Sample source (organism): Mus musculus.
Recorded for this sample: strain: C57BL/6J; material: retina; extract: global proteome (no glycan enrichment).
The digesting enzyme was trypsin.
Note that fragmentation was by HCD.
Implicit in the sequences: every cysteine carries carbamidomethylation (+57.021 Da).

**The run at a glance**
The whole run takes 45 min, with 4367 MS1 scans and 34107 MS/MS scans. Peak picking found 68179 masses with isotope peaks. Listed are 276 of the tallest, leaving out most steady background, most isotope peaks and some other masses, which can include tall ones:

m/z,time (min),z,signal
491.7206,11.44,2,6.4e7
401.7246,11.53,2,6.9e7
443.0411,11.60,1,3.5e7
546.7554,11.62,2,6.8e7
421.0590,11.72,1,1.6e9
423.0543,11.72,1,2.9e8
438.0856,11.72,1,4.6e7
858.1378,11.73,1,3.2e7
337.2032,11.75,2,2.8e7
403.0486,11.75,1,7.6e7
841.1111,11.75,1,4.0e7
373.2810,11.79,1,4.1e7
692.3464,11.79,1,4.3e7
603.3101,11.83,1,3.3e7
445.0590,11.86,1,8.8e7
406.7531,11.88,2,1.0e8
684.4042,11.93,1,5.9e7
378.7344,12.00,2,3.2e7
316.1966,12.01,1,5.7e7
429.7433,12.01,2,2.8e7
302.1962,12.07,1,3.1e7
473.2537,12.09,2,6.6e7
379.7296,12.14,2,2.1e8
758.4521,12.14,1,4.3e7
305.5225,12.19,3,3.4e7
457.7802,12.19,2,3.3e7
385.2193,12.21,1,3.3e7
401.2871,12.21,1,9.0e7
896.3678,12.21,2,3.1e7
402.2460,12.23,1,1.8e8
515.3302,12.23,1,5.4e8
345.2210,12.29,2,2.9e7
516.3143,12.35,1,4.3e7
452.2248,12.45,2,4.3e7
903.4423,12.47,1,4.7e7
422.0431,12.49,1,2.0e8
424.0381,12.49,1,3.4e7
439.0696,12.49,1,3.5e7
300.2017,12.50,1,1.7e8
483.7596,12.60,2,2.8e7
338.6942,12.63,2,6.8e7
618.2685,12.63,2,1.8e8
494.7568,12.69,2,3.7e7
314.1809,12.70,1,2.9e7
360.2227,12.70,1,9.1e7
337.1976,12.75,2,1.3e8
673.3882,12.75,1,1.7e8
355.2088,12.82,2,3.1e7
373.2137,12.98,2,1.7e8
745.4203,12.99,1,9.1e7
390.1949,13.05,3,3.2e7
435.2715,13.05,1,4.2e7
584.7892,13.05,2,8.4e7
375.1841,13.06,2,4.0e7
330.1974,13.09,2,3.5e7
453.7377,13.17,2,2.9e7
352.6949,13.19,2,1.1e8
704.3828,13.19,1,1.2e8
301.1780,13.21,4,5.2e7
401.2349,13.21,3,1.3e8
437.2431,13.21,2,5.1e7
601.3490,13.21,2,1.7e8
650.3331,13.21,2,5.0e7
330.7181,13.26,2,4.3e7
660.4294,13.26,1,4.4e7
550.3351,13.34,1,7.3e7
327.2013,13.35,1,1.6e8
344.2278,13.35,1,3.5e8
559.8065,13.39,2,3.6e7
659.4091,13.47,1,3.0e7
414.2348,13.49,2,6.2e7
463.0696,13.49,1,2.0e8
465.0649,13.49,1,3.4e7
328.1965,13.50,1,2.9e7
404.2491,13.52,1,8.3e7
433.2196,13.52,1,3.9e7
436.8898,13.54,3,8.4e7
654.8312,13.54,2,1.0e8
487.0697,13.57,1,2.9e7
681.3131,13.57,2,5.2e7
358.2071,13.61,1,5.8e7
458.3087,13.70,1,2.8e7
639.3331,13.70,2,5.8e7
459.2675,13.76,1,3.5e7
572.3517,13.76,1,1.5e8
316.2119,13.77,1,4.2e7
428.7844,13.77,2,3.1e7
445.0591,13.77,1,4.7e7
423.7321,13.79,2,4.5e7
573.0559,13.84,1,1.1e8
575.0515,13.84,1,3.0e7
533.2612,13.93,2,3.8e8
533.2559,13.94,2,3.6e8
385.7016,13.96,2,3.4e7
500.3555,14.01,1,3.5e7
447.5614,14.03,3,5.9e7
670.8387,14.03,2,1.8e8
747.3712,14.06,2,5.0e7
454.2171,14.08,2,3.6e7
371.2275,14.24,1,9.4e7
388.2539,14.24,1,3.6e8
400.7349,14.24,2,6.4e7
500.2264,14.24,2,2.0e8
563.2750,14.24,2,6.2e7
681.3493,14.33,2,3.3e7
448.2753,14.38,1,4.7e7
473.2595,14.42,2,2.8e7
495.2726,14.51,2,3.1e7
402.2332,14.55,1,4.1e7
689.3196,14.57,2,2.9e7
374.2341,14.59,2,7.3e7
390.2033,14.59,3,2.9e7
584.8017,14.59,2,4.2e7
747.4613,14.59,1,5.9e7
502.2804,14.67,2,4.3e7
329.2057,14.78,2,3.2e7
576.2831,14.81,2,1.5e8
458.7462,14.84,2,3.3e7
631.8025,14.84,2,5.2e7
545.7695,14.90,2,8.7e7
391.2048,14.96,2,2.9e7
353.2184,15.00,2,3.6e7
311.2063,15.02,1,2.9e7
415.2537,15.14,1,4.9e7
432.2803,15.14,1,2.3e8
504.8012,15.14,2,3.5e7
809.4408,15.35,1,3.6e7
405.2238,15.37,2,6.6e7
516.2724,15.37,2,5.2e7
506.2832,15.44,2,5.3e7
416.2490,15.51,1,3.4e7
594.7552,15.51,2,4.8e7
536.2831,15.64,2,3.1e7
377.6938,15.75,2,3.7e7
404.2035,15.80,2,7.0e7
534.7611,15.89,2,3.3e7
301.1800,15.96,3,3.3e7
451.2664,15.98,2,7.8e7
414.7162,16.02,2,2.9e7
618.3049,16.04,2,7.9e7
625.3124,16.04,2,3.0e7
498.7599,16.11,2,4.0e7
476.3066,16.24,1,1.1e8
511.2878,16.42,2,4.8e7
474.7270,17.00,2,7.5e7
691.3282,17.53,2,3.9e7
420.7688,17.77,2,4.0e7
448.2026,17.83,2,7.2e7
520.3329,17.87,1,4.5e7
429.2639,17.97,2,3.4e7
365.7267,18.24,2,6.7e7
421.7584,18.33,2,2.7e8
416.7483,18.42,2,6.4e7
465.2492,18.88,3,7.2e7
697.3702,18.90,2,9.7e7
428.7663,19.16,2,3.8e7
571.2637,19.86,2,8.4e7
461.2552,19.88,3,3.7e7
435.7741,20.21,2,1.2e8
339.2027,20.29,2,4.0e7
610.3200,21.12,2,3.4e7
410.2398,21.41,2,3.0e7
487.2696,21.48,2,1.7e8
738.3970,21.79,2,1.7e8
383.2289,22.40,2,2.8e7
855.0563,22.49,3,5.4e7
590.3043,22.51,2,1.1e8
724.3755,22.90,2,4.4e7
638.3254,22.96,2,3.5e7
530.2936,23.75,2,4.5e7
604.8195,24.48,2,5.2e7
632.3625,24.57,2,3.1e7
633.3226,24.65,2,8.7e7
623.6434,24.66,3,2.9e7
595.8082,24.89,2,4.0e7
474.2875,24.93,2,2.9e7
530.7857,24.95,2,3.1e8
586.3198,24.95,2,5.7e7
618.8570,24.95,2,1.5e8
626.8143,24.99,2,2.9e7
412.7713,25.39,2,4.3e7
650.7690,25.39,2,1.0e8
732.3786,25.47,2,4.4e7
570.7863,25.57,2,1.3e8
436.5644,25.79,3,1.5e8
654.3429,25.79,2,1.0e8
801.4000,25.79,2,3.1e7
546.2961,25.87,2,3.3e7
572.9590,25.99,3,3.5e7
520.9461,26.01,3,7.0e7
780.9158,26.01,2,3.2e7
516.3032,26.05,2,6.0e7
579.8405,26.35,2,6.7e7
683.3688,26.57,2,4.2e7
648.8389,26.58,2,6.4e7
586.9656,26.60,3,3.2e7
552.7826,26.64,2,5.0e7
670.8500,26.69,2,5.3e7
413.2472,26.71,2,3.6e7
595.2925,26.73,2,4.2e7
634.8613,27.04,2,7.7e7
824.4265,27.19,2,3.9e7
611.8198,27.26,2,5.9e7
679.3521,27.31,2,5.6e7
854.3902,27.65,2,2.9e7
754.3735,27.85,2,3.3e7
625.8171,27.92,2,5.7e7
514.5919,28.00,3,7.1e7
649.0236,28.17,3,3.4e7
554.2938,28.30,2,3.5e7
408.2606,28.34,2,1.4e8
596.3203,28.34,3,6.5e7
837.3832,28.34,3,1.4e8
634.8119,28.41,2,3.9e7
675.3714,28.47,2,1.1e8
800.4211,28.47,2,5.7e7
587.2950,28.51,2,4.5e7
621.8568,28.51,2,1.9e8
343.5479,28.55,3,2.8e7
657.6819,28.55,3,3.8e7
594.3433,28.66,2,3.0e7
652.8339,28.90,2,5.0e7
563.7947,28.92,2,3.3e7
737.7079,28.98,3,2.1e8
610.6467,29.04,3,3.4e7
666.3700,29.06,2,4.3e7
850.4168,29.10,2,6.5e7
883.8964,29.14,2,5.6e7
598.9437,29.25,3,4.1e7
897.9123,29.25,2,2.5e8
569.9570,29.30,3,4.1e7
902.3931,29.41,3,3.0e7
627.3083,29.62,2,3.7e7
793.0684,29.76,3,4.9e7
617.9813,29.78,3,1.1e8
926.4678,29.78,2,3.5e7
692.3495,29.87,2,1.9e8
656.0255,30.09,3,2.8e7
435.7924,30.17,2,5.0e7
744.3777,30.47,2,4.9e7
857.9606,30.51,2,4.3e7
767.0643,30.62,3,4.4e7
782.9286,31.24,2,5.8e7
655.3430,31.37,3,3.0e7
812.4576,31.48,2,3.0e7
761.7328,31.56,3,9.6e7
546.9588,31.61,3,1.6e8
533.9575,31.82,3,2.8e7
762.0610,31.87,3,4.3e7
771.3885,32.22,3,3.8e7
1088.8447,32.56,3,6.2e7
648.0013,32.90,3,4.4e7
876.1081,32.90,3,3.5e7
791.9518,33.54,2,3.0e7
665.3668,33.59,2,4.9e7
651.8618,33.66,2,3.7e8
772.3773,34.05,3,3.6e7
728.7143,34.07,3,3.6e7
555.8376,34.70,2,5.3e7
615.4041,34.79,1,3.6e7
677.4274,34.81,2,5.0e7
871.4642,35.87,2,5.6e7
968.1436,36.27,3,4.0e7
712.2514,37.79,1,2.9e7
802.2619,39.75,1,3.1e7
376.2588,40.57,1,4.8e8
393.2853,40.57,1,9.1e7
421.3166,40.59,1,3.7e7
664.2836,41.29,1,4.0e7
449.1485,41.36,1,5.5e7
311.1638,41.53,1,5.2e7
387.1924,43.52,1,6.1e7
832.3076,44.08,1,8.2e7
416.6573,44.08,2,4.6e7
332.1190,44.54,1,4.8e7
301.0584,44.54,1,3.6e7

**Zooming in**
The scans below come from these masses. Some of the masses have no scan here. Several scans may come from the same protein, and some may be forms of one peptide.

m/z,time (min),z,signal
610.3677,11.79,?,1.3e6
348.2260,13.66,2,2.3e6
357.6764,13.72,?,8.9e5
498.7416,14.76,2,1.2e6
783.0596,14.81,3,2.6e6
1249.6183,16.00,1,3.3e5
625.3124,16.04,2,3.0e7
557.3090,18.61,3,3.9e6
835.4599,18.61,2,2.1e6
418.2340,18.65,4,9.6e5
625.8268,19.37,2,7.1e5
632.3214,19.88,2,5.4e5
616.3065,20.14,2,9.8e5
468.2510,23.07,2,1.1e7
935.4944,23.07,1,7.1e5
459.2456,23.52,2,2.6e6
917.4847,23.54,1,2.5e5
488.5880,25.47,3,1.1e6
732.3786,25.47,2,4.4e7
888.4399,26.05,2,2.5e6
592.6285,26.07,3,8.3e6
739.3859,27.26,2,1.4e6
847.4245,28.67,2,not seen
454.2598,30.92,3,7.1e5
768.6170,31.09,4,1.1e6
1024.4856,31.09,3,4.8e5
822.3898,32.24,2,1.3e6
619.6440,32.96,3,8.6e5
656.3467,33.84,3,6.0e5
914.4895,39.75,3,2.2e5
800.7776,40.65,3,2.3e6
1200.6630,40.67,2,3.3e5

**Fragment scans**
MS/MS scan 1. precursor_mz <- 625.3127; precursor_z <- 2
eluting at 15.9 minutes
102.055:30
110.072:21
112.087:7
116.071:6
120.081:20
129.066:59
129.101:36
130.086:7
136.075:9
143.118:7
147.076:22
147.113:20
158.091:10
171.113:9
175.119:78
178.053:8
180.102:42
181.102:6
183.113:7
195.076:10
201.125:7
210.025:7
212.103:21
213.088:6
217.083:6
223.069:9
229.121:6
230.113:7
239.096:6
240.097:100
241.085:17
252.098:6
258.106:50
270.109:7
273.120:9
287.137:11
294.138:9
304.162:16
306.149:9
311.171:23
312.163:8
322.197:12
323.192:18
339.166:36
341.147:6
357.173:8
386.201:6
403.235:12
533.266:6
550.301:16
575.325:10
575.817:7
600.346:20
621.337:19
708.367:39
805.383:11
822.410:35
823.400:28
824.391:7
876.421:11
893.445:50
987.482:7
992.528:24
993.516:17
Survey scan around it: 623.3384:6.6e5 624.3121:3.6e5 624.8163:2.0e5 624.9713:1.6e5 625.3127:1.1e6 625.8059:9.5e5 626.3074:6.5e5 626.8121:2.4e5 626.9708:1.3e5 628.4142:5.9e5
What it could be:
* EQVANSAFVER | very strong
From: Heat shock protein HSP 90-beta (Hsp90ab1, P11499)
Fragment annotation: 240.097 (b2-H2O), 175.119 (y1), 893.445 (y8), 258.106 (b2), 708.367 (y6), 339.166 (b3-H2O), 822.410 (y7), 102.055 (a1), 992.528 (y9), 311.171 (y5++), 120.081 (imm(F)), 621.337 (y5), 241.085 (b2-NH3), 304.162 (y2), 550.301 (y4), 403.235 (y3), 287.137 (y2-NH3), 805.383 (y7-NH3), 876.421 (y8-NH3), 158.091 (y1-NH3), 171.113 (internal VA), 273.120 (internal ANS), 357.173 (b3), 143.118 (internal VA-CO), 112.087 (imm(R-NH3)), 230.113 (a2), 386.201 (y3-NH3), 533.266 (y4-NH3)

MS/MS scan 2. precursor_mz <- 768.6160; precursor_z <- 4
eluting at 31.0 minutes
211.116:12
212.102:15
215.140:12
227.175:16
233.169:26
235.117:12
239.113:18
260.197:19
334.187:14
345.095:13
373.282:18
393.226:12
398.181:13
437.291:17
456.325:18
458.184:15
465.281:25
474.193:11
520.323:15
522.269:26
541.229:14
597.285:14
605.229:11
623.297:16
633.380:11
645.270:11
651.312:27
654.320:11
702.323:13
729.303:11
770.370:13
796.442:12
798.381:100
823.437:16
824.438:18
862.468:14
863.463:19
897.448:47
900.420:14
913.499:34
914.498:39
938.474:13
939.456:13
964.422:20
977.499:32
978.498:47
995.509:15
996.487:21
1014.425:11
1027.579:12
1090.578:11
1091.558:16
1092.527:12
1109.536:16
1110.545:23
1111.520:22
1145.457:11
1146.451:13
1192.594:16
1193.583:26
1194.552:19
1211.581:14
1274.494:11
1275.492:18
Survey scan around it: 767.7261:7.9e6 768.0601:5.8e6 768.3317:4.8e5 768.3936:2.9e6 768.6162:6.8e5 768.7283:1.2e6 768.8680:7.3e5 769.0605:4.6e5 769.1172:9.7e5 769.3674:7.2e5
What it could be:
* LM(+15.99)HPQPEDPAKESVQDENLVFEEFAR | strong
From: S-arrestin (Sag, P20443)
Fragment annotation: 798.381 (y6), 897.448 (y7), 651.312 (y5), 522.269 (y4), 964.422 (b8), 623.297 (b5), 900.420 (b8-CH4SO), 334.187 (b3-CH4SO), 393.226 (y3)
Further peaks fit a co-eluting peptide: IITHPNFNGNTLDNDIM(+15.99)LIK (3+), giving 227.175 (b2), 260.197 (y2), 373.282 (y3), 465.281 (b4), 862.468 (y7), 977.499 (y8), 1090.578 (y9)

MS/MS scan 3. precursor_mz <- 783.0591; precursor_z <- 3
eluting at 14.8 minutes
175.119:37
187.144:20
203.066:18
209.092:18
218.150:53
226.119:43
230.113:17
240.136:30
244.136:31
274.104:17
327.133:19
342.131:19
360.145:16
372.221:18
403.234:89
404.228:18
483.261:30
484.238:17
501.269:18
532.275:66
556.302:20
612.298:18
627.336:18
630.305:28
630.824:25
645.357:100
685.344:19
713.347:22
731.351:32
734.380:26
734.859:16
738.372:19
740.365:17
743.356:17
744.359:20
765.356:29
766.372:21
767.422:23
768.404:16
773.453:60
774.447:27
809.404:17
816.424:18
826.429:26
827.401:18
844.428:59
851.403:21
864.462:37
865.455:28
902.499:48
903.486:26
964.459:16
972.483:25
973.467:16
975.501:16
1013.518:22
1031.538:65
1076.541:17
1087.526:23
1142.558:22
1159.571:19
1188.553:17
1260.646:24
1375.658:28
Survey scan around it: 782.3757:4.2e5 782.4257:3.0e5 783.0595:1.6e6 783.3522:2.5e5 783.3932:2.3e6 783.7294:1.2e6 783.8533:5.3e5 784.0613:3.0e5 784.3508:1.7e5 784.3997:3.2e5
What it could be:
* VGMGATVDIQRQQRM(+15.99)EQLDR | moderate
* VGM(+15.99)GATVDIQRQQRMEQLDR | very weak
From: Ubiquitin-associated domain-containing protein 2 (Ubac2, Q8R1K1)
Fragment annotation (best match): 403.234 (y3), 844.428 (b9), 175.119 (y1), 731.351 (b8), 826.429 (b9-H2O), 972.483 (b10), 1087.526 (y18-NH3++), 713.347 (b8-H2O), 743.356 (y11-H2O++), 964.459 (b17-NH3++)

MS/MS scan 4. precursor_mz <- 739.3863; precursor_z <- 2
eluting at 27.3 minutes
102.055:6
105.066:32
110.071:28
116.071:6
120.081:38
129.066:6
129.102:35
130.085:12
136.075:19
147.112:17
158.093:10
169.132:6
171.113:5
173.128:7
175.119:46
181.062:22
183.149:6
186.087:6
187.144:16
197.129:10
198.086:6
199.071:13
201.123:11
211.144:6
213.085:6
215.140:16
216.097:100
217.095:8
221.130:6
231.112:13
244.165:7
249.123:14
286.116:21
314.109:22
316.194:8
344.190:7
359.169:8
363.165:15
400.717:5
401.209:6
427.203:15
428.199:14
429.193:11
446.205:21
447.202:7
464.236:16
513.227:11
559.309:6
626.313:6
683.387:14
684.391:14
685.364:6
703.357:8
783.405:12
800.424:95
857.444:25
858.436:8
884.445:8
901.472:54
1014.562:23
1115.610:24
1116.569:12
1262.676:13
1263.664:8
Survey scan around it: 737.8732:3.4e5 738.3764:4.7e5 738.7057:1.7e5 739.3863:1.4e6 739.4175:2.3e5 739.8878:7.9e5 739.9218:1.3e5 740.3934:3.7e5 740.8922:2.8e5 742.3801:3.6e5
What it could be:
* SQFTITPGSE(+14.02)QIR | strong
From: Aconitate hydratase, mitochondrial (Aco2, Q99KI0)
Fragment annotation: 216.097 (b2), 800.424 (y7), 901.472 (y8), 175.119 (y1), 120.081 (imm(F)), 1115.610 (y10), 1014.562 (y9), 446.205 (b4-H2O), 187.144 (internal TI-CO), 215.140 (internal TI), 363.165 (b3), 249.123 (internal FT), 199.071 (b2-NH3), 231.112 (internal FT-H2O), 1262.676 (y11), 783.405 (y7-NH3), 513.227 (internal PGSE(+14.02)Q), 158.093 (y1-NH3), 197.129 (internal TI-H2O), 884.445 (y8-NH3), 198.086 (b2-H2O), 626.313 (internal PGSE(+14.02)QI), 685.364 (y6-H2O), 221.130 (internal FT-CO), 400.717 (y7++)

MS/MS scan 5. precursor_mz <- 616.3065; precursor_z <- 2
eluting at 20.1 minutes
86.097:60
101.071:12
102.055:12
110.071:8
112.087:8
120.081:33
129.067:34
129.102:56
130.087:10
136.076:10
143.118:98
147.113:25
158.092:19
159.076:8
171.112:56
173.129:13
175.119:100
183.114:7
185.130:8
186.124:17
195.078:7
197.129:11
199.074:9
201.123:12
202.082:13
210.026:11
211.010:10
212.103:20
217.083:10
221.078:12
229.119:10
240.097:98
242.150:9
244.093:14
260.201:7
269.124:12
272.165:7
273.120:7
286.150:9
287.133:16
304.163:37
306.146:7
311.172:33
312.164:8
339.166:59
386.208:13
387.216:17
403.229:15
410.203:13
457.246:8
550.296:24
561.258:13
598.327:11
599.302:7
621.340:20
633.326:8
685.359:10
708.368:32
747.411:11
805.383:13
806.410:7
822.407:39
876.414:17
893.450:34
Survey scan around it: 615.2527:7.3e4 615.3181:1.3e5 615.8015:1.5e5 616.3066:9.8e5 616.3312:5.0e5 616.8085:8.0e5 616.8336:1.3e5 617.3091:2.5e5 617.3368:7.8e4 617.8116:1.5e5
Relative to scan 1, this peptide measures about 18.01 Da lighter. The peaks in common include scan 1's y2, y3, y4, y5, y5++, y6, y7 and y8. Moved by the same mass: scan 1's b2 to 240.097, b3 to 339.166.
What it could be:
* (-18.01)-EQVANSAFVER | moderate
From: Heat shock protein HSP 90-beta (Hsp90ab1, P11499), if the peptide is right
Fragment annotation: 175.119 (y1), 143.118 (internal VA-CO), 240.097 (b2), 339.166 (b3), 171.112 (internal VA), 822.407 (y7), 304.163 (y2), 893.450 (y8), 120.081 (imm(F)), 311.172 (y5++), 708.368 (y6), 550.296 (y4), 212.103 (a2), 621.340 (y5), 158.092 (y1-NH3), 876.414 (y8-NH3), 287.133 (y2-NH3), 403.229 (y3), 386.208 (y3-NH3), 805.383 (y7-NH3), 410.203 (b4), 202.082 (internal NS), 201.123 (internal VE-CO), 101.071 (imm(Q)), 102.055 (imm(E)), 229.119 (internal VE), 286.150 (y2-H2O), 112.087 (imm(R-NH3)), 159.076 (internal SA), 273.120 (internal ANS), 306.146 (internal SAF)

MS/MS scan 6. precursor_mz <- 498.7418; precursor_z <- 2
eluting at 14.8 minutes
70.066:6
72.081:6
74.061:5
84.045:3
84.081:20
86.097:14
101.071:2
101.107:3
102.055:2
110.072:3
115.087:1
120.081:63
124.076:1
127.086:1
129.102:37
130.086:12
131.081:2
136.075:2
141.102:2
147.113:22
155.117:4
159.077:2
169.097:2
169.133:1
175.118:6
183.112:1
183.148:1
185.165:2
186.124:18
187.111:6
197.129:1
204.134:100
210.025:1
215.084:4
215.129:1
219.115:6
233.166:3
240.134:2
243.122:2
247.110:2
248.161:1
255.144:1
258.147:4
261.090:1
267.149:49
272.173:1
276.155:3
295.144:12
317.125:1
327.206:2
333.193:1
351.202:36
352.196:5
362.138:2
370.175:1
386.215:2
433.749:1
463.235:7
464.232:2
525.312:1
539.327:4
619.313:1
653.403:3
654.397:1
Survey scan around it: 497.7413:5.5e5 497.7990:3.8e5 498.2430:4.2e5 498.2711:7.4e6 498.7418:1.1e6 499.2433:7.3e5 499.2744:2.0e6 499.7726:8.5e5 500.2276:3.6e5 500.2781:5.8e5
What it could be: none found

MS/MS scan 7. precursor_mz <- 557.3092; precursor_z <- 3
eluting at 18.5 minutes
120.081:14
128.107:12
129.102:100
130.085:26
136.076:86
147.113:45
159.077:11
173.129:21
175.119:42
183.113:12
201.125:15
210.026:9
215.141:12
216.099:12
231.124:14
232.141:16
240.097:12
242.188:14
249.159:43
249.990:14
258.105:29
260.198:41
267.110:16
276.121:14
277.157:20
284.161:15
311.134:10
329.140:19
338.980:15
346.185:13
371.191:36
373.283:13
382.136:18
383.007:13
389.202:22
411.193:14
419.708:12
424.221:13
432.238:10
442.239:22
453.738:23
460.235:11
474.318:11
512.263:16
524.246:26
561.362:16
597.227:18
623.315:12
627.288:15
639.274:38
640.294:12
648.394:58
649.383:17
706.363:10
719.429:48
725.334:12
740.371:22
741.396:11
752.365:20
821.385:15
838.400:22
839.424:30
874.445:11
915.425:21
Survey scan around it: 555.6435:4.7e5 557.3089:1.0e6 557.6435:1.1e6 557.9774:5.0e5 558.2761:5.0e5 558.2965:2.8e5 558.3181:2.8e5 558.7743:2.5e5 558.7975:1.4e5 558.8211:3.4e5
What it could be:
* IKHEDTNLASSTIIK | very strong
From: S-arrestin (Sag, P20443)
Fragment annotation: 129.102 (y1-H2O), 648.394 (y6), 719.429 (y7), 147.113 (y1), 260.198 (y2), 130.085 (y1-NH3), 838.400 (b7), 389.202 (internal SSTI), 382.136 (internal HED), 561.362 (y5), 821.385 (b7-NH3), 276.121 (internal SST), 242.188 (b2), 411.193 (b7-NH3++), 373.283 (y3), 419.708 (b7++), 623.315 (b5), 706.363 (b6-H2O)

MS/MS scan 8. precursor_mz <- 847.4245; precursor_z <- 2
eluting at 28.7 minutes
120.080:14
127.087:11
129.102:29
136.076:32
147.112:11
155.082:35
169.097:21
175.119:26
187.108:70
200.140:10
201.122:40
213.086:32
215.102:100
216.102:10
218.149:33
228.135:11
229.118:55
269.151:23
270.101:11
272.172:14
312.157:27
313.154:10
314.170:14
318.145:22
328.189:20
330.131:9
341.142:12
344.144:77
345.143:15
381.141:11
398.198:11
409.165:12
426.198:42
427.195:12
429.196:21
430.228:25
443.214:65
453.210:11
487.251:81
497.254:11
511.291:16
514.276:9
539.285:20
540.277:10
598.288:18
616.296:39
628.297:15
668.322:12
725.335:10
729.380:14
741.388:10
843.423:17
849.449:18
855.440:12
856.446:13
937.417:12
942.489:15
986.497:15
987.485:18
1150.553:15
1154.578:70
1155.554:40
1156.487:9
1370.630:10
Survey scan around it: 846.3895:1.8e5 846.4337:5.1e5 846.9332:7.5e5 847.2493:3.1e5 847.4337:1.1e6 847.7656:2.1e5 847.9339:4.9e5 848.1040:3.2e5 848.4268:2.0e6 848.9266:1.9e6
What it could be:
* LLPGYYMNLN(+0.98)QNPR | weak
* LLPGYYMN(+0.98)LNQNPR | very weak
From: Phosphatidylinositol 4-phosphate 5-kinase type-1 alpha (Pip5k1a, P70182) (or a close relative), if the peptide is right
Fragment annotation (best match): 136.076 (imm(Y)), 175.119 (y1), 987.485 (y8), 1150.553 (y9), 272.172 (y2), 856.446 (y7), 497.254 (y4-NH3), 1370.630 (y11), 514.276 (y4)

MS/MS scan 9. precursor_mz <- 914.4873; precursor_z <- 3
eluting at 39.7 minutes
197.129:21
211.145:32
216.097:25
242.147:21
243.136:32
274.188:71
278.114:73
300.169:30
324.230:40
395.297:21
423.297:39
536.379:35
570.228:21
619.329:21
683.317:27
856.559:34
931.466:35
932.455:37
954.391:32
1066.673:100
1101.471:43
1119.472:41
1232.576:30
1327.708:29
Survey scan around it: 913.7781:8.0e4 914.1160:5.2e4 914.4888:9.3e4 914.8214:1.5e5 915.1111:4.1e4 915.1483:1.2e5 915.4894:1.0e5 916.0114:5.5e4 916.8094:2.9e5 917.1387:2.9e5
What it could be:
* AVM(+15.99)DHISDSFLETNVPLLVLIEAAK | strong
From: Catenin alpha-2 (Ctnna2, Q61301)
Fragment annotation: 1066.673 (y10), 1101.471 (b10-H2O), 1119.472 (b10), 324.230 (internal PLL), 423.297 (internal VPLL), 536.379 (internal PLLVL), 856.559 (y8), 954.391 (b9-H2O), 1232.576 (b11), 683.317 (b6), 570.228 (b5)

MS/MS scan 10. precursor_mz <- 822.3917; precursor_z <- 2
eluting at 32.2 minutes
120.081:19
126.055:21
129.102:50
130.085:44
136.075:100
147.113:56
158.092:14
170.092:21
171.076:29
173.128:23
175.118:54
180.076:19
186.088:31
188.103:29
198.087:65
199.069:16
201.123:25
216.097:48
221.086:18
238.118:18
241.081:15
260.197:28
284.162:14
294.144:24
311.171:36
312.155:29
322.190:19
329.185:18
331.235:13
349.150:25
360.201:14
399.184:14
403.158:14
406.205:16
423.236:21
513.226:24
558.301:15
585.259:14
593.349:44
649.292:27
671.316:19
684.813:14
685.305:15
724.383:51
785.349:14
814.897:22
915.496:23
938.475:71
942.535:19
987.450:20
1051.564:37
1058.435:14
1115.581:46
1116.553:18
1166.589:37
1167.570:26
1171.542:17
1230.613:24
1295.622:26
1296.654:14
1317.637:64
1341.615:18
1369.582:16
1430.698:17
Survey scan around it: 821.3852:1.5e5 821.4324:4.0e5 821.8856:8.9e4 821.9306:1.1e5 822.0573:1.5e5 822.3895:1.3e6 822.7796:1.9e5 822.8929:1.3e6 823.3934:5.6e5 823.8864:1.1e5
What it could be:
* YGQEDIDVMGLTFR | very strong
From: S-arrestin (Sag, P20443)
Fragment annotation: 136.075 (imm(Y)), 938.475 (y8), 175.118 (y1), 724.383 (y6), 593.349 (y5), 1051.564 (y9), 1166.589 (y10), 1295.622 (y11), 349.150 (b3), 423.236 (y3), 322.190 (y2), 120.081 (imm(F)), 406.205 (y3-NH3), 158.092 (y1-NH3)

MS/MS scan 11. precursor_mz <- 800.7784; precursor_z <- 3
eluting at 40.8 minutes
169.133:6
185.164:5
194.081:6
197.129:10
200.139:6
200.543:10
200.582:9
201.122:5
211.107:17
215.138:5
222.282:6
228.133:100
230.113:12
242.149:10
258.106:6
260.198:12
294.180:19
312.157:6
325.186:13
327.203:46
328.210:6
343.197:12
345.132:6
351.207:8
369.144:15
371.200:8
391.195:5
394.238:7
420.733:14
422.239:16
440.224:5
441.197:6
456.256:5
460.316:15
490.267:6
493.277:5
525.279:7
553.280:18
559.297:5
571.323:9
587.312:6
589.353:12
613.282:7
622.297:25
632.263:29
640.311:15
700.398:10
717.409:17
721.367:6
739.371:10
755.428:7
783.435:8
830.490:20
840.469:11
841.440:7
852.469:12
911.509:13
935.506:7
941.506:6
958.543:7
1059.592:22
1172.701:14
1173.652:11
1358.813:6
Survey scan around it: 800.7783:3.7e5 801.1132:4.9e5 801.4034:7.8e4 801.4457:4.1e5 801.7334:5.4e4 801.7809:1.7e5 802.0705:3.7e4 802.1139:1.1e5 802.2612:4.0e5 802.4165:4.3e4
What it could be:
* VQVYPPVGAMSVLTQLQESLLK | very strong
From: S-arrestin (Sag, P20443)
Fragment annotation: 228.133 (b2), 327.203 (b3), 1059.592 (y9), 830.490 (y7), 294.180 (internal PPV), 553.280 (internal PPVGAM), 211.107 (b2-NH3), 717.409 (y6), 422.239 (internal PPVGA), 460.316 (y4), 1172.701 (y10), 325.186 (internal PVGA), 911.509 (b9), 260.198 (y2), 589.353 (y5), 230.113 (internal TQ), 343.197 (internal LTQ), 840.469 (b8), 197.129 (internal PV), 700.398 (y6-NH3), 242.149 (internal QL), 783.435 (b7), 958.543 (y8), 490.267 (b4), 200.139 (a2), 169.133 (internal PV-CO), 1358.813 (y12), 587.312 (b5), 258.106 (internal QE), 391.195 (internal QVY), 215.138 (internal LT), 201.122 (internal SL)

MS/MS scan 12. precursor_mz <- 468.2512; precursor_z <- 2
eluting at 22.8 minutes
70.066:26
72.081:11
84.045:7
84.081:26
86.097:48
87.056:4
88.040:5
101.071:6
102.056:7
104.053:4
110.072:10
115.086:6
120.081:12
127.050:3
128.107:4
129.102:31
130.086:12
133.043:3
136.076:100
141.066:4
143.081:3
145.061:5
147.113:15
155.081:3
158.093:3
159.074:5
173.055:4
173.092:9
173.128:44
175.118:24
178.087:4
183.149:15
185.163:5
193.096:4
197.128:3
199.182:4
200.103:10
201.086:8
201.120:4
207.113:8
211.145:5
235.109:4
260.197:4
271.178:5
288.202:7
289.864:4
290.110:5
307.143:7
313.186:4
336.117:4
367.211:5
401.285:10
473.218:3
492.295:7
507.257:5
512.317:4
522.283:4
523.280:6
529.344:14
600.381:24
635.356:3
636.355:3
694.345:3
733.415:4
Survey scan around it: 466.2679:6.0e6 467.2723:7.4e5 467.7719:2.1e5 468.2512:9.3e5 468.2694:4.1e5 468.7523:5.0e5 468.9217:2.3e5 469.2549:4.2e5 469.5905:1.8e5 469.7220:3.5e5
What it could be:
* DGYAQILR | very strong
From: Aconitate hydratase, mitochondrial (Aco2, Q99KI0)
Fragment annotation: 136.076 (imm(Y)), 86.097 (imm(L/I)), 600.381 (y5), 175.118 (y1), 529.344 (y4), 401.285 (y3), 84.045 (imm(Q-NH3)), 288.202 (y2), 101.071 (imm(Q)), 145.061 (a2), 271.178 (y2-NH3), 88.040 (a1), 336.117 (b3), 512.317 (y4-NH3), 313.186 (internal AQI), 173.055 (b2), 158.093 (y1-NH3)

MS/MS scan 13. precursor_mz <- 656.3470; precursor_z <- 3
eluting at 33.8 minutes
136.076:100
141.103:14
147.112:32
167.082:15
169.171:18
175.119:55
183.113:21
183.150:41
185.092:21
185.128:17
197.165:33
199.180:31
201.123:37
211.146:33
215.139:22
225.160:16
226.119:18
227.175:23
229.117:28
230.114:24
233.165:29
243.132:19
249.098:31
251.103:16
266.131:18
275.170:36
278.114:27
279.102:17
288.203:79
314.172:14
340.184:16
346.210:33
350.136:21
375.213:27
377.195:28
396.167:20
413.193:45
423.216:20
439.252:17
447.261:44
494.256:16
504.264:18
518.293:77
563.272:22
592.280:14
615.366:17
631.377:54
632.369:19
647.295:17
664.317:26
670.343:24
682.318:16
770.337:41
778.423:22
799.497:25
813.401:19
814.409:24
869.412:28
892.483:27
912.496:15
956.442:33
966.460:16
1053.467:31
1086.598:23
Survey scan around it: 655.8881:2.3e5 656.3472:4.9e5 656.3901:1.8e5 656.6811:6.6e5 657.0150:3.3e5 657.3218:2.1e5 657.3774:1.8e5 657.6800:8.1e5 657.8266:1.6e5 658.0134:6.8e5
What it could be:
* AKDINQE(+14.02)VYNFLATAGAK | strong
From: Aconitate hydratase, mitochondrial (Aco2, Q99KI0)
Fragment annotation: 136.076 (imm(Y)), 518.293 (y6), 631.377 (y7), 447.261 (y5), 201.123 (y2-NH3), 275.170 (y3), 346.210 (y4), 147.112 (y1), 892.483 (y9), 670.343 (b6), 230.114 (internal TAG), 183.113 (b2-NH3), 813.401 (b7), 912.496 (b8)

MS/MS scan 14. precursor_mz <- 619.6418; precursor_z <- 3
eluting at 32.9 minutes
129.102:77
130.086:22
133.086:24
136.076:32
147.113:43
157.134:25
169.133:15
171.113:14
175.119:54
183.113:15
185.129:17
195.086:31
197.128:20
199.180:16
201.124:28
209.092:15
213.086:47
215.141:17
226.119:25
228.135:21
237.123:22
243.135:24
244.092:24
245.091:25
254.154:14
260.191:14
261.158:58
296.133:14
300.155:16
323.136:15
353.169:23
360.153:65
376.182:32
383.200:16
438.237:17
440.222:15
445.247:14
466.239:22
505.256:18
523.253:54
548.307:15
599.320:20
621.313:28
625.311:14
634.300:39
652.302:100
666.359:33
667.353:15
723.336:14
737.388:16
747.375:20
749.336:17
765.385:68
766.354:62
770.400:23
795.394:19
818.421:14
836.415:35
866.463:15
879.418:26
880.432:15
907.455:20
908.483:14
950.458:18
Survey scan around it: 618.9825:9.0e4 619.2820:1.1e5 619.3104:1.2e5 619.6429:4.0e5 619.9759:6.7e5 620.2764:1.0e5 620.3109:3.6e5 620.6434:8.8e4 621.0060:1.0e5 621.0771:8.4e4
What it could be:
* GHTGIGELAAALNEFDNK | very strong
From: Catenin alpha-2 (Ctnna2, Q61301)
Fragment annotation: 652.302 (b7), 129.102 (y1-H2O), 765.385 (b8), 261.158 (y2), 523.253 (b6), 147.113 (y1), 634.300 (b7-H2O), 836.415 (b9), 376.182 (y3), 195.086 (b2), 879.418 (y7), 466.239 (b5), 130.086 (y1-NH3), 228.135 (internal GIG), 747.375 (b8-H2O), 907.455 (b10), 505.256 (b6-H2O), 950.458 (y8), 737.388 (a8), 300.155 (internal IGE), 383.200 (b8++), 440.222 (y7++), 296.133 (b3), 818.421 (b9-H2O)

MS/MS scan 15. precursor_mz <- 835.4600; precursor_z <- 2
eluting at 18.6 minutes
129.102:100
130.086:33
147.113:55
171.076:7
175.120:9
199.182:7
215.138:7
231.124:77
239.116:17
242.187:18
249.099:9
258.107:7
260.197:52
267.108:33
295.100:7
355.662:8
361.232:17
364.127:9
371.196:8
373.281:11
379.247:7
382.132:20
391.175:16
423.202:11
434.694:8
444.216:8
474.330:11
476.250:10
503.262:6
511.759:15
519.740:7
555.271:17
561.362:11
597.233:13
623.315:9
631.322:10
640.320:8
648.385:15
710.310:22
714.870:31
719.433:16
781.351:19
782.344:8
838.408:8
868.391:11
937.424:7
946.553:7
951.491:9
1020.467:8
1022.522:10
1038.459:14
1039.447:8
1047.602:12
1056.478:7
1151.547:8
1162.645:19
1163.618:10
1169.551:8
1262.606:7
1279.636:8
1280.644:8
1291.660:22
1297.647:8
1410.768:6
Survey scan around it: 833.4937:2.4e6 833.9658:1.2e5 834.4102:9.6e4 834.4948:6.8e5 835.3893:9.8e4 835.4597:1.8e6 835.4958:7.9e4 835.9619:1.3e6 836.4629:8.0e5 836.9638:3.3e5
Same neutral mass as scan 7, at another charge and at about the same time. Recurring here: that scan's b5, b7, y1, y2, y3, y5, y6 and y7.
What it could be:
* IKHEDTNLASSTIIK | very strong
From: S-arrestin (Sag, P20443)
Fragment annotation: 129.102 (y1-H2O), 147.113 (y1), 260.197 (y2), 130.086 (y1-NH3), 267.108 (internal HE), 714.870 (y13++), 1291.660 (y12), 1162.645 (y11), 242.187 (b2), 361.232 (b3-H2O), 239.116 (internal HE-CO), 719.433 (y7), 511.759 (b9++), 648.385 (y6), 1047.602 (y10), 474.330 (y4), 373.281 (y3), 561.362 (y5), 1022.522 (b9), 476.250 (b8++), 249.099 (internal HE-H2O), 951.491 (b8), 623.315 (b5), 1297.647 (b12), 640.320 (b12-H2O++), 838.408 (b7), 1280.644 (b12-H2O isotope), 1279.636 (b12-H2O), 946.553 (y9), 379.247 (b3), 215.138 (internal TI), 503.262 (b9-NH3++)

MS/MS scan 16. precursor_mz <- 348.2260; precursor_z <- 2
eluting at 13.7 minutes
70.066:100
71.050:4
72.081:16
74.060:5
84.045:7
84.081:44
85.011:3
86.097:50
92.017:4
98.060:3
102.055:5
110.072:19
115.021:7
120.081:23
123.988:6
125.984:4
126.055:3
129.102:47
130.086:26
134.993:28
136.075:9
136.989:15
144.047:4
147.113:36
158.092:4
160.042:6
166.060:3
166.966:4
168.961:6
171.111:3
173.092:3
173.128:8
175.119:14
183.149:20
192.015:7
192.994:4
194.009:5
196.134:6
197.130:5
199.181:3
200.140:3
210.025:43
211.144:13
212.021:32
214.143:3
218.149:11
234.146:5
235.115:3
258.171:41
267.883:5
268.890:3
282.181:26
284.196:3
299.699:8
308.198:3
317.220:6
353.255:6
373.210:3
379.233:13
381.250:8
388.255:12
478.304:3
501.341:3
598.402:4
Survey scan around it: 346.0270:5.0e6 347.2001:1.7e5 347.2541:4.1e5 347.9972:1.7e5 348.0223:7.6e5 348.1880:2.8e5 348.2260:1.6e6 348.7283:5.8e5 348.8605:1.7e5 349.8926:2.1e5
What it could be:
* APLPVAK | strong
From: Mediator of RNA polymerase II transcription subunit 25 (Med25, A0A140LHG7)
Fragment annotation: 70.066 (imm(P)), 86.097 (imm(L/I)), 129.102 (y1-H2O), 84.081 (imm(K-NH3)), 147.113 (y1), 130.086 (y1-NH3), 282.181 (b3), 72.081 (imm(V)), 379.233 (b4), 218.149 (y2), 381.250 (internal LPVA), 317.220 (y3), 308.198 (internal PLP), 200.140 (y2-H2O), 478.304 (b5)

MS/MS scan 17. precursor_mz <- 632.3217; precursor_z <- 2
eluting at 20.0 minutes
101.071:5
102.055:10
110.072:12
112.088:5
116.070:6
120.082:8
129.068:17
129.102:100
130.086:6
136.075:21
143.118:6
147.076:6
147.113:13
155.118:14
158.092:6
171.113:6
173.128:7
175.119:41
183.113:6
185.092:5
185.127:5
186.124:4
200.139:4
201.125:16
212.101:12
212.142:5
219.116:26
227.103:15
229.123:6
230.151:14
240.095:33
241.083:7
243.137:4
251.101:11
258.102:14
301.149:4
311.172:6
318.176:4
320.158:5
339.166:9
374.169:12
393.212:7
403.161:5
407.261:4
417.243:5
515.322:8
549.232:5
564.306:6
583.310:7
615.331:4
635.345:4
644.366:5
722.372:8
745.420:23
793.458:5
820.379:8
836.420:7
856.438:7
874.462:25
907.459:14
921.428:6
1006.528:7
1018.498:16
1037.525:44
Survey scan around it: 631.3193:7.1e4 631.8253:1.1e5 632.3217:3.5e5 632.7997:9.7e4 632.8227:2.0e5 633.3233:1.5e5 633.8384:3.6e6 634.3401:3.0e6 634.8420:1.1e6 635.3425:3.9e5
Against scan 1, the neutral mass is about 14.02 Da heavier. Shared peaks include scan 1's b2 and y1. Moved by the same mass: that scan's y2 to 318.176, y3 to 417.243, y4 to 564.306, y5 to 635.345, y6 to 722.372.
What it could be:
* EQVANSAFVE(+14.02)R | strong
From: Heat shock protein HSP 90-beta (Hsp90ab1, P11499)
Fragment annotation: 175.119 (y1), 240.095 (b2-H2O), 258.102 (b2), 907.459 (y8), 102.055 (a1), 339.166 (b3-H2O), 120.082 (imm(F)), 722.372 (y6), 836.420 (y7), 1006.528 (y9), 241.083 (b2-NH3), 564.306 (y4), 158.092 (y1-NH3), 101.071 (imm(Q)), 112.088 (imm(R-NH3)), 417.243 (y3), 301.149 (y2-NH3), 635.345 (y5), 318.176 (y2)

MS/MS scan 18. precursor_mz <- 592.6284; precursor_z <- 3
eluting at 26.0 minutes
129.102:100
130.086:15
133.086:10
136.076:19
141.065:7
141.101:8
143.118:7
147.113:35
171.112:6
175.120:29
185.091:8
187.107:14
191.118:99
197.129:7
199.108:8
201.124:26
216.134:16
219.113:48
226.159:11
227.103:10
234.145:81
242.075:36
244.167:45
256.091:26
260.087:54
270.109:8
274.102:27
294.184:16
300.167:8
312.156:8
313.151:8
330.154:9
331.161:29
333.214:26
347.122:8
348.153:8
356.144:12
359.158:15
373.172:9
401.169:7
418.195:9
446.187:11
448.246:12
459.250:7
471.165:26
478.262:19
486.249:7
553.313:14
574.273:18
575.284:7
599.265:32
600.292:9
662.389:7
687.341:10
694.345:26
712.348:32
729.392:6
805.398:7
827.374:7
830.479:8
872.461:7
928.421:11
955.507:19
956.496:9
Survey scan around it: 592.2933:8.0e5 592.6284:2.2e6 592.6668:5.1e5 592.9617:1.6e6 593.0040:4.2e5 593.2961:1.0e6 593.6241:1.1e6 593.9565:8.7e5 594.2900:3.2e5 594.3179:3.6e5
What it could be:
* AFASDITDPEEDKIPK | strong
From: S-arrestin (Sag, P20443)
Fragment annotation: 129.102 (y1-H2O), 191.118 (a2), 219.113 (b2), 244.167 (y2), 147.113 (y1), 599.265 (internal PEEDK), 712.348 (internal PEEDKI), 274.102 (internal ASD), 256.091 (internal ASD-H2O), 955.507 (y8), 478.262 (y8++), 130.086 (y1-NH3), 356.144 (internal PEE), 373.172 (internal EDK)

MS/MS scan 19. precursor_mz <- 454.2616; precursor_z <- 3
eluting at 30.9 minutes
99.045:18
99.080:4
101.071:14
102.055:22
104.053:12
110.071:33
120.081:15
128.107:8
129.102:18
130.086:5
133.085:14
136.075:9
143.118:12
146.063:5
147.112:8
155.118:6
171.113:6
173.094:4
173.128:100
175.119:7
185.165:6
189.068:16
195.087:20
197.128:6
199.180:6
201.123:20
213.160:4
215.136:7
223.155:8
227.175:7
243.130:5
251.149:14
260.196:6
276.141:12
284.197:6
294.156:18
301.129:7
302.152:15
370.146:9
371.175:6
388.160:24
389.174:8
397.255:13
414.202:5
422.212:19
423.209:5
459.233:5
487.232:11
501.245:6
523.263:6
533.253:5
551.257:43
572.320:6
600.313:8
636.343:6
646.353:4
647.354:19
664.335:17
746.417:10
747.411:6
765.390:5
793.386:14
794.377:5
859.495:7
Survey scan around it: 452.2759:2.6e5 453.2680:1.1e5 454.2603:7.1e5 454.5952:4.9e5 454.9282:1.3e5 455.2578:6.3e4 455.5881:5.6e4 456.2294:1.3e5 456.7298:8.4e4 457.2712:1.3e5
What it could be:
* TVMGILVSYHIK | very strong
From: S-arrestin (Sag, P20443)
Fragment annotation: 173.128 (a2), 110.071 (imm(H)), 388.160 (internal SYH), 201.123 (b2), 647.354 (y5), 129.102 (y1-H2O), 302.152 (internal MGI), 397.255 (y3), 104.053 (imm(M)), 487.232 (internal VSYH), 746.417 (y6), 136.075 (imm(Y)), 147.112 (y1), 859.495 (y7), 260.196 (y2), 501.245 (internal SYHI), 284.197 (internal GIL), 371.175 (b4-H2O), 130.086 (y1-NH3)

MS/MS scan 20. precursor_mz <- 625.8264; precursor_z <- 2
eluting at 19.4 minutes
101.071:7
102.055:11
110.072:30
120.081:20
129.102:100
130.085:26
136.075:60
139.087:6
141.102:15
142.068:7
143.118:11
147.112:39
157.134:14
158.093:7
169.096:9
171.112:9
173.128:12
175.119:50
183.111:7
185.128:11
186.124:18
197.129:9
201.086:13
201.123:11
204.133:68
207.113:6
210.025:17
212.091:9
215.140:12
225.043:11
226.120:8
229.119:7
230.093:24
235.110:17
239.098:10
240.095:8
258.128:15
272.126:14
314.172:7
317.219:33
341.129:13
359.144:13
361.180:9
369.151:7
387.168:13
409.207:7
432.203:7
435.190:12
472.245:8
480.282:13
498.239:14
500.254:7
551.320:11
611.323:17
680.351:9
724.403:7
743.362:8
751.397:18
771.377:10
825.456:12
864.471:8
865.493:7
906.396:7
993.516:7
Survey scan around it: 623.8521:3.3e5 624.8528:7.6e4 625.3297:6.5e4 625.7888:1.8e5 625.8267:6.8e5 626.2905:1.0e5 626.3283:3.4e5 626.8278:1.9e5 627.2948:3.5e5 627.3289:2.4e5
What it could be:
* M(+15.99)KE(-18.01)IAEAYLGK | weak
From: Heat shock cognate 71 kDa protein (Hspa8, P63017), if the peptide is right
Fragment annotation: 129.102 (y1-H2O), 204.133 (y2), 136.075 (imm(Y)), 147.112 (y1), 317.219 (y3), 130.085 (y1-NH3), 751.397 (y7), 186.124 (y2-H2O), 258.128 (b2-H2O), 272.126 (internal AEA), 387.168 (b3), 480.282 (y4), 435.190 (internal AEAY), 551.320 (y5), 102.055 (imm(E)), 771.377 (b7), 680.351 (y6), 864.471 (y8), 500.254 (b4), 314.172 (internal IAE)

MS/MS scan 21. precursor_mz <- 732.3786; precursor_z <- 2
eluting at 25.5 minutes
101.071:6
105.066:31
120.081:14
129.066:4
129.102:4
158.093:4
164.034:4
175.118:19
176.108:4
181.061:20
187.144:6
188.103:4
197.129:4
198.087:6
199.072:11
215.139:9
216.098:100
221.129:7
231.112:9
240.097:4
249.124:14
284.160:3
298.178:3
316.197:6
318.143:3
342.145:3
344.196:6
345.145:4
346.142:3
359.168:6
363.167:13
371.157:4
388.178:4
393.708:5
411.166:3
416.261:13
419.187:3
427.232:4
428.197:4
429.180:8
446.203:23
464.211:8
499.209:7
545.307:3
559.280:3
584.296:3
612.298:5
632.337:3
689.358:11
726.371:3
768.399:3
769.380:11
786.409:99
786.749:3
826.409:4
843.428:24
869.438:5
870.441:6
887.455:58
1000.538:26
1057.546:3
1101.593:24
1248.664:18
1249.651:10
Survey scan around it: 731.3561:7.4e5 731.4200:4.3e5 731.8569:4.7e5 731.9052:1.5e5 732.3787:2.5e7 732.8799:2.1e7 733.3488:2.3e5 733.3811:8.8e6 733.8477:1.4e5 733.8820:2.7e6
Compared with scan 4, this peptide measures about 14.02 Da lighter. Recurring here: scan 4's b2, b3 and y1. Shifted by that mass, divided by the ion's charge: scan 4's y7 to 786.409, y7++ to 393.708, y8 to 887.455, y9 to 1000.538, y10 to 1101.593.
What it could be:
* SQFTITPGSEQIR | very strong
From: Aconitate hydratase, mitochondrial (Aco2, Q99KI0)
Fragment annotation: 216.098 (b2), 786.409 (y7), 887.455 (y8), 1000.538 (y9), 1101.593 (y10), 446.203 (b4-H2O), 175.118 (y1), 1248.664 (y11), 120.081 (imm(F)), 249.124 (internal FT), 363.167 (b3), 416.261 (y3), 769.380 (y7-NH3), 689.358 (y6), 199.072 (b2-NH3), 231.112 (internal FT-H2O), 215.139 (internal TI), 464.211 (b4), 221.129 (internal FT-CO), 870.441 (y8-NH3), 187.144 (internal TI-CO), 101.071 (imm(Q)), 198.087 (b2-H2O), 393.708 (y7++), 869.438 (y8-H2O), 612.298 (internal PGSEQI), 371.157 (internal PGSE), 197.129 (internal TI-H2O), 188.103 (a2), 158.093 (y1-NH3), 632.337 (y5), 346.142 (b3-NH3), 559.280 (b5-H2O), 768.399 (y7-H2O), 545.307 (y4)

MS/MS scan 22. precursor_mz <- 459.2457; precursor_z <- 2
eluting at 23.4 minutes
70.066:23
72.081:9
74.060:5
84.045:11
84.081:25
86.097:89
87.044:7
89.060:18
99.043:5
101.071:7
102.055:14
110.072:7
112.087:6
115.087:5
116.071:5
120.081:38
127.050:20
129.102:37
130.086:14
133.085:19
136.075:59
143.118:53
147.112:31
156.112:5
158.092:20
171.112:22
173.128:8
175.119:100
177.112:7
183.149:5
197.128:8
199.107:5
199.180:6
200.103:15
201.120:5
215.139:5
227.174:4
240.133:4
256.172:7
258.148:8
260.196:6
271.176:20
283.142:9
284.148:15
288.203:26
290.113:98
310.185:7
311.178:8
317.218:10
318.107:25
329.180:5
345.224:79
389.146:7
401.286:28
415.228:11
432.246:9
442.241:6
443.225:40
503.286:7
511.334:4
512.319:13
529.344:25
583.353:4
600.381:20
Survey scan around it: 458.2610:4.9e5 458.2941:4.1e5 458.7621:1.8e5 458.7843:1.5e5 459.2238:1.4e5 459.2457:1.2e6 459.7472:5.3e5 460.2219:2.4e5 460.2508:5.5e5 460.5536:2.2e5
Relative to scan 12, the neutral mass is about 18.01 Da lighter. Recurring here: that scan's y1, y2, y3, y4 and y5. Moved by the same mass: scan 12's b3 to 318.107.
What it could be:
* D(-18.01)GYAQILR | strong
From: Aconitate hydratase, mitochondrial (Aco2, Q99KI0)
Fragment annotation: 175.119 (y1), 290.113 (a3), 86.097 (imm(L/I)), 136.075 (imm(Y)), 401.286 (y3), 288.203 (y2), 529.344 (y4), 318.107 (b3), 158.092 (y1-NH3), 600.381 (y5), 127.050 (a2), 271.176 (y2-NH3), 200.103 (internal AQ), 512.319 (y4-NH3), 84.045 (imm(Q-NH3)), 101.071 (imm(Q)), 389.146 (b4), 112.087 (imm(R-NH3)), 199.180 (internal IL-CO), 227.174 (internal IL), 583.353 (y5-NH3), 511.334 (y4-H2O)

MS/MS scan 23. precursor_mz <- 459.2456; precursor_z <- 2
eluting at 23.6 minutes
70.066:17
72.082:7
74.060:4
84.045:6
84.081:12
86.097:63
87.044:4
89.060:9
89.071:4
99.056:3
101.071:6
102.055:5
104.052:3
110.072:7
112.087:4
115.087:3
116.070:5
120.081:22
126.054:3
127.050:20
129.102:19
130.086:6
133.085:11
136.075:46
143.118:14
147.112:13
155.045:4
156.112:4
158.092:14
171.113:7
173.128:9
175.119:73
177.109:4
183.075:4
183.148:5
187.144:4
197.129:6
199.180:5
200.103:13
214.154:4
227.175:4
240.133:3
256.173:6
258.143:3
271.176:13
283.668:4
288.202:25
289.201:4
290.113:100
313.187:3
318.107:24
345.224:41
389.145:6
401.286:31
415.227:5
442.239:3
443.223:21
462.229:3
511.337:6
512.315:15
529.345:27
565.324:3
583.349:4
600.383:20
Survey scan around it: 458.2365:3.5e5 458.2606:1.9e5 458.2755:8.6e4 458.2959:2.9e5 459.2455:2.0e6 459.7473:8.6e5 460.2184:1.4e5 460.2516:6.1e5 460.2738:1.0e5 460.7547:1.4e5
Same precursor as scan 22 and at about the same time. The peaks in common include that scan's b3, b4, y1, y2, y3, y4 and y5.
What it could be:
* D(-18.01)GYAQILR | strong
From: Aconitate hydratase, mitochondrial (Aco2, Q99KI0)
Fragment annotation: 290.113 (a3), 175.119 (y1), 86.097 (imm(L/I)), 136.075 (imm(Y)), 401.286 (y3), 529.345 (y4), 288.202 (y2), 318.107 (b3), 600.383 (y5), 127.050 (a2), 512.315 (y4-NH3), 158.092 (y1-NH3), 271.176 (y2-NH3), 200.103 (internal AQ), 389.145 (b4), 84.045 (imm(Q-NH3)), 101.071 (imm(Q)), 511.337 (y4-H2O), 199.180 (internal IL-CO), 583.349 (y5-NH3), 155.045 (b2), 227.175 (internal IL), 112.087 (imm(R-NH3)), 313.187 (internal AQI)

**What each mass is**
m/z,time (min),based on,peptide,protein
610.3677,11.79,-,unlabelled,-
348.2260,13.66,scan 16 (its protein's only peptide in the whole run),APLPVAK,Med25 (rests on one peptide)
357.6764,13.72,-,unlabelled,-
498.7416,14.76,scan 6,unlabelled,-
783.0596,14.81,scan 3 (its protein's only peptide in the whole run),VGMGATVDIQRQQRM(+15.99)EQLDR (site uncertain),Ubac2 (rests on one peptide)
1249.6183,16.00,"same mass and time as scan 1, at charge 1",EQVANSAFVER,Hsp90ab1
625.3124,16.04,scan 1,EQVANSAFVER,Hsp90ab1
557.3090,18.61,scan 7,IKHEDTNLASSTIIK,Sag
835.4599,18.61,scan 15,IKHEDTNLASSTIIK,Sag
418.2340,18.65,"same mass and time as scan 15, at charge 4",IKHEDTNLASSTIIK,Sag
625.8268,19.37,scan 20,M(+15.99)KE(-18.01)IAEAYLGK (uncertain),"Hspa8, if the peptide is right"
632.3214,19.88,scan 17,EQVANSAFVE(+14.02)R,Hsp90ab1
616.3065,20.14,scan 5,(-18.01)-EQVANSAFVER (uncertain),"Hsp90ab1, if the peptide is right"
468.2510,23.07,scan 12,DGYAQILR,Aco2
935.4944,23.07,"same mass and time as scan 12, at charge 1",DGYAQILR,Aco2
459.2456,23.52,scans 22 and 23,D(-18.01)GYAQILR,Aco2
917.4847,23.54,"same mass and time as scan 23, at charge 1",D(-18.01)GYAQILR,Aco2
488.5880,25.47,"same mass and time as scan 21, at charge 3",SQFTITPGSEQIR,Aco2
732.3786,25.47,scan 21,SQFTITPGSEQIR,Aco2
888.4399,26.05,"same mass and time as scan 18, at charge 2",AFASDITDPEEDKIPK,Sag
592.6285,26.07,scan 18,AFASDITDPEEDKIPK,Sag
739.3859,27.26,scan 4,SQFTITPGSE(+14.02)QIR,Aco2
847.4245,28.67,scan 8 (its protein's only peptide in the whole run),LLPGYYMNLN(+0.98)QNPR (only a guess),"Pip5k1a (or a close relative), if the peptide is right (rests on one peptide)"
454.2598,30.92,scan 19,TVMGILVSYHIK,Sag
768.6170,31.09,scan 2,LM(+15.99)HPQPEDPAKESVQDENLVFEEFAR,Sag
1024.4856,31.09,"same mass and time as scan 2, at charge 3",LM(+15.99)HPQPEDPAKESVQDENLVFEEFAR,Sag
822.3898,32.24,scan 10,YGQEDIDVMGLTFR,Sag
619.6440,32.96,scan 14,GHTGIGELAAALNEFDNK,Ctnna2
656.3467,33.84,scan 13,AKDINQE(+14.02)VYNFLATAGAK,Aco2
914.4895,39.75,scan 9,AVM(+15.99)DHISDSFLETNVPLLVLIEAAK,Ctnna2
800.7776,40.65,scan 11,VQVYPPVGAMSVLTQLQESLLK,Sag
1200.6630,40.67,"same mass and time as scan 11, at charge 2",VQVYPPVGAMSVLTQLQESLLK,Sag

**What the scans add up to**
- Scans 2, 7, 10, 11, 15, 18 and 19: 6 peptides of S-arrestin (Sag, P20443). These scans cover residues 68-81, 89-110, 152-167, 300-314, 320-331 and 356-381 of its 403 residues.
- Scans 4, 12, 13, 21, 22 and 23: 3 peptides of Aconitate hydratase, mitochondrial (Aco2, Q99KI0). These scans cover residues 143-160, 412-424 and 430-437 of its 780 residues.
- Scans 9 and 14: 2 peptides of Catenin alpha-2 (Ctnna2, Q61301). These scans cover residues 269-286 and 383-407 of its 953 residues.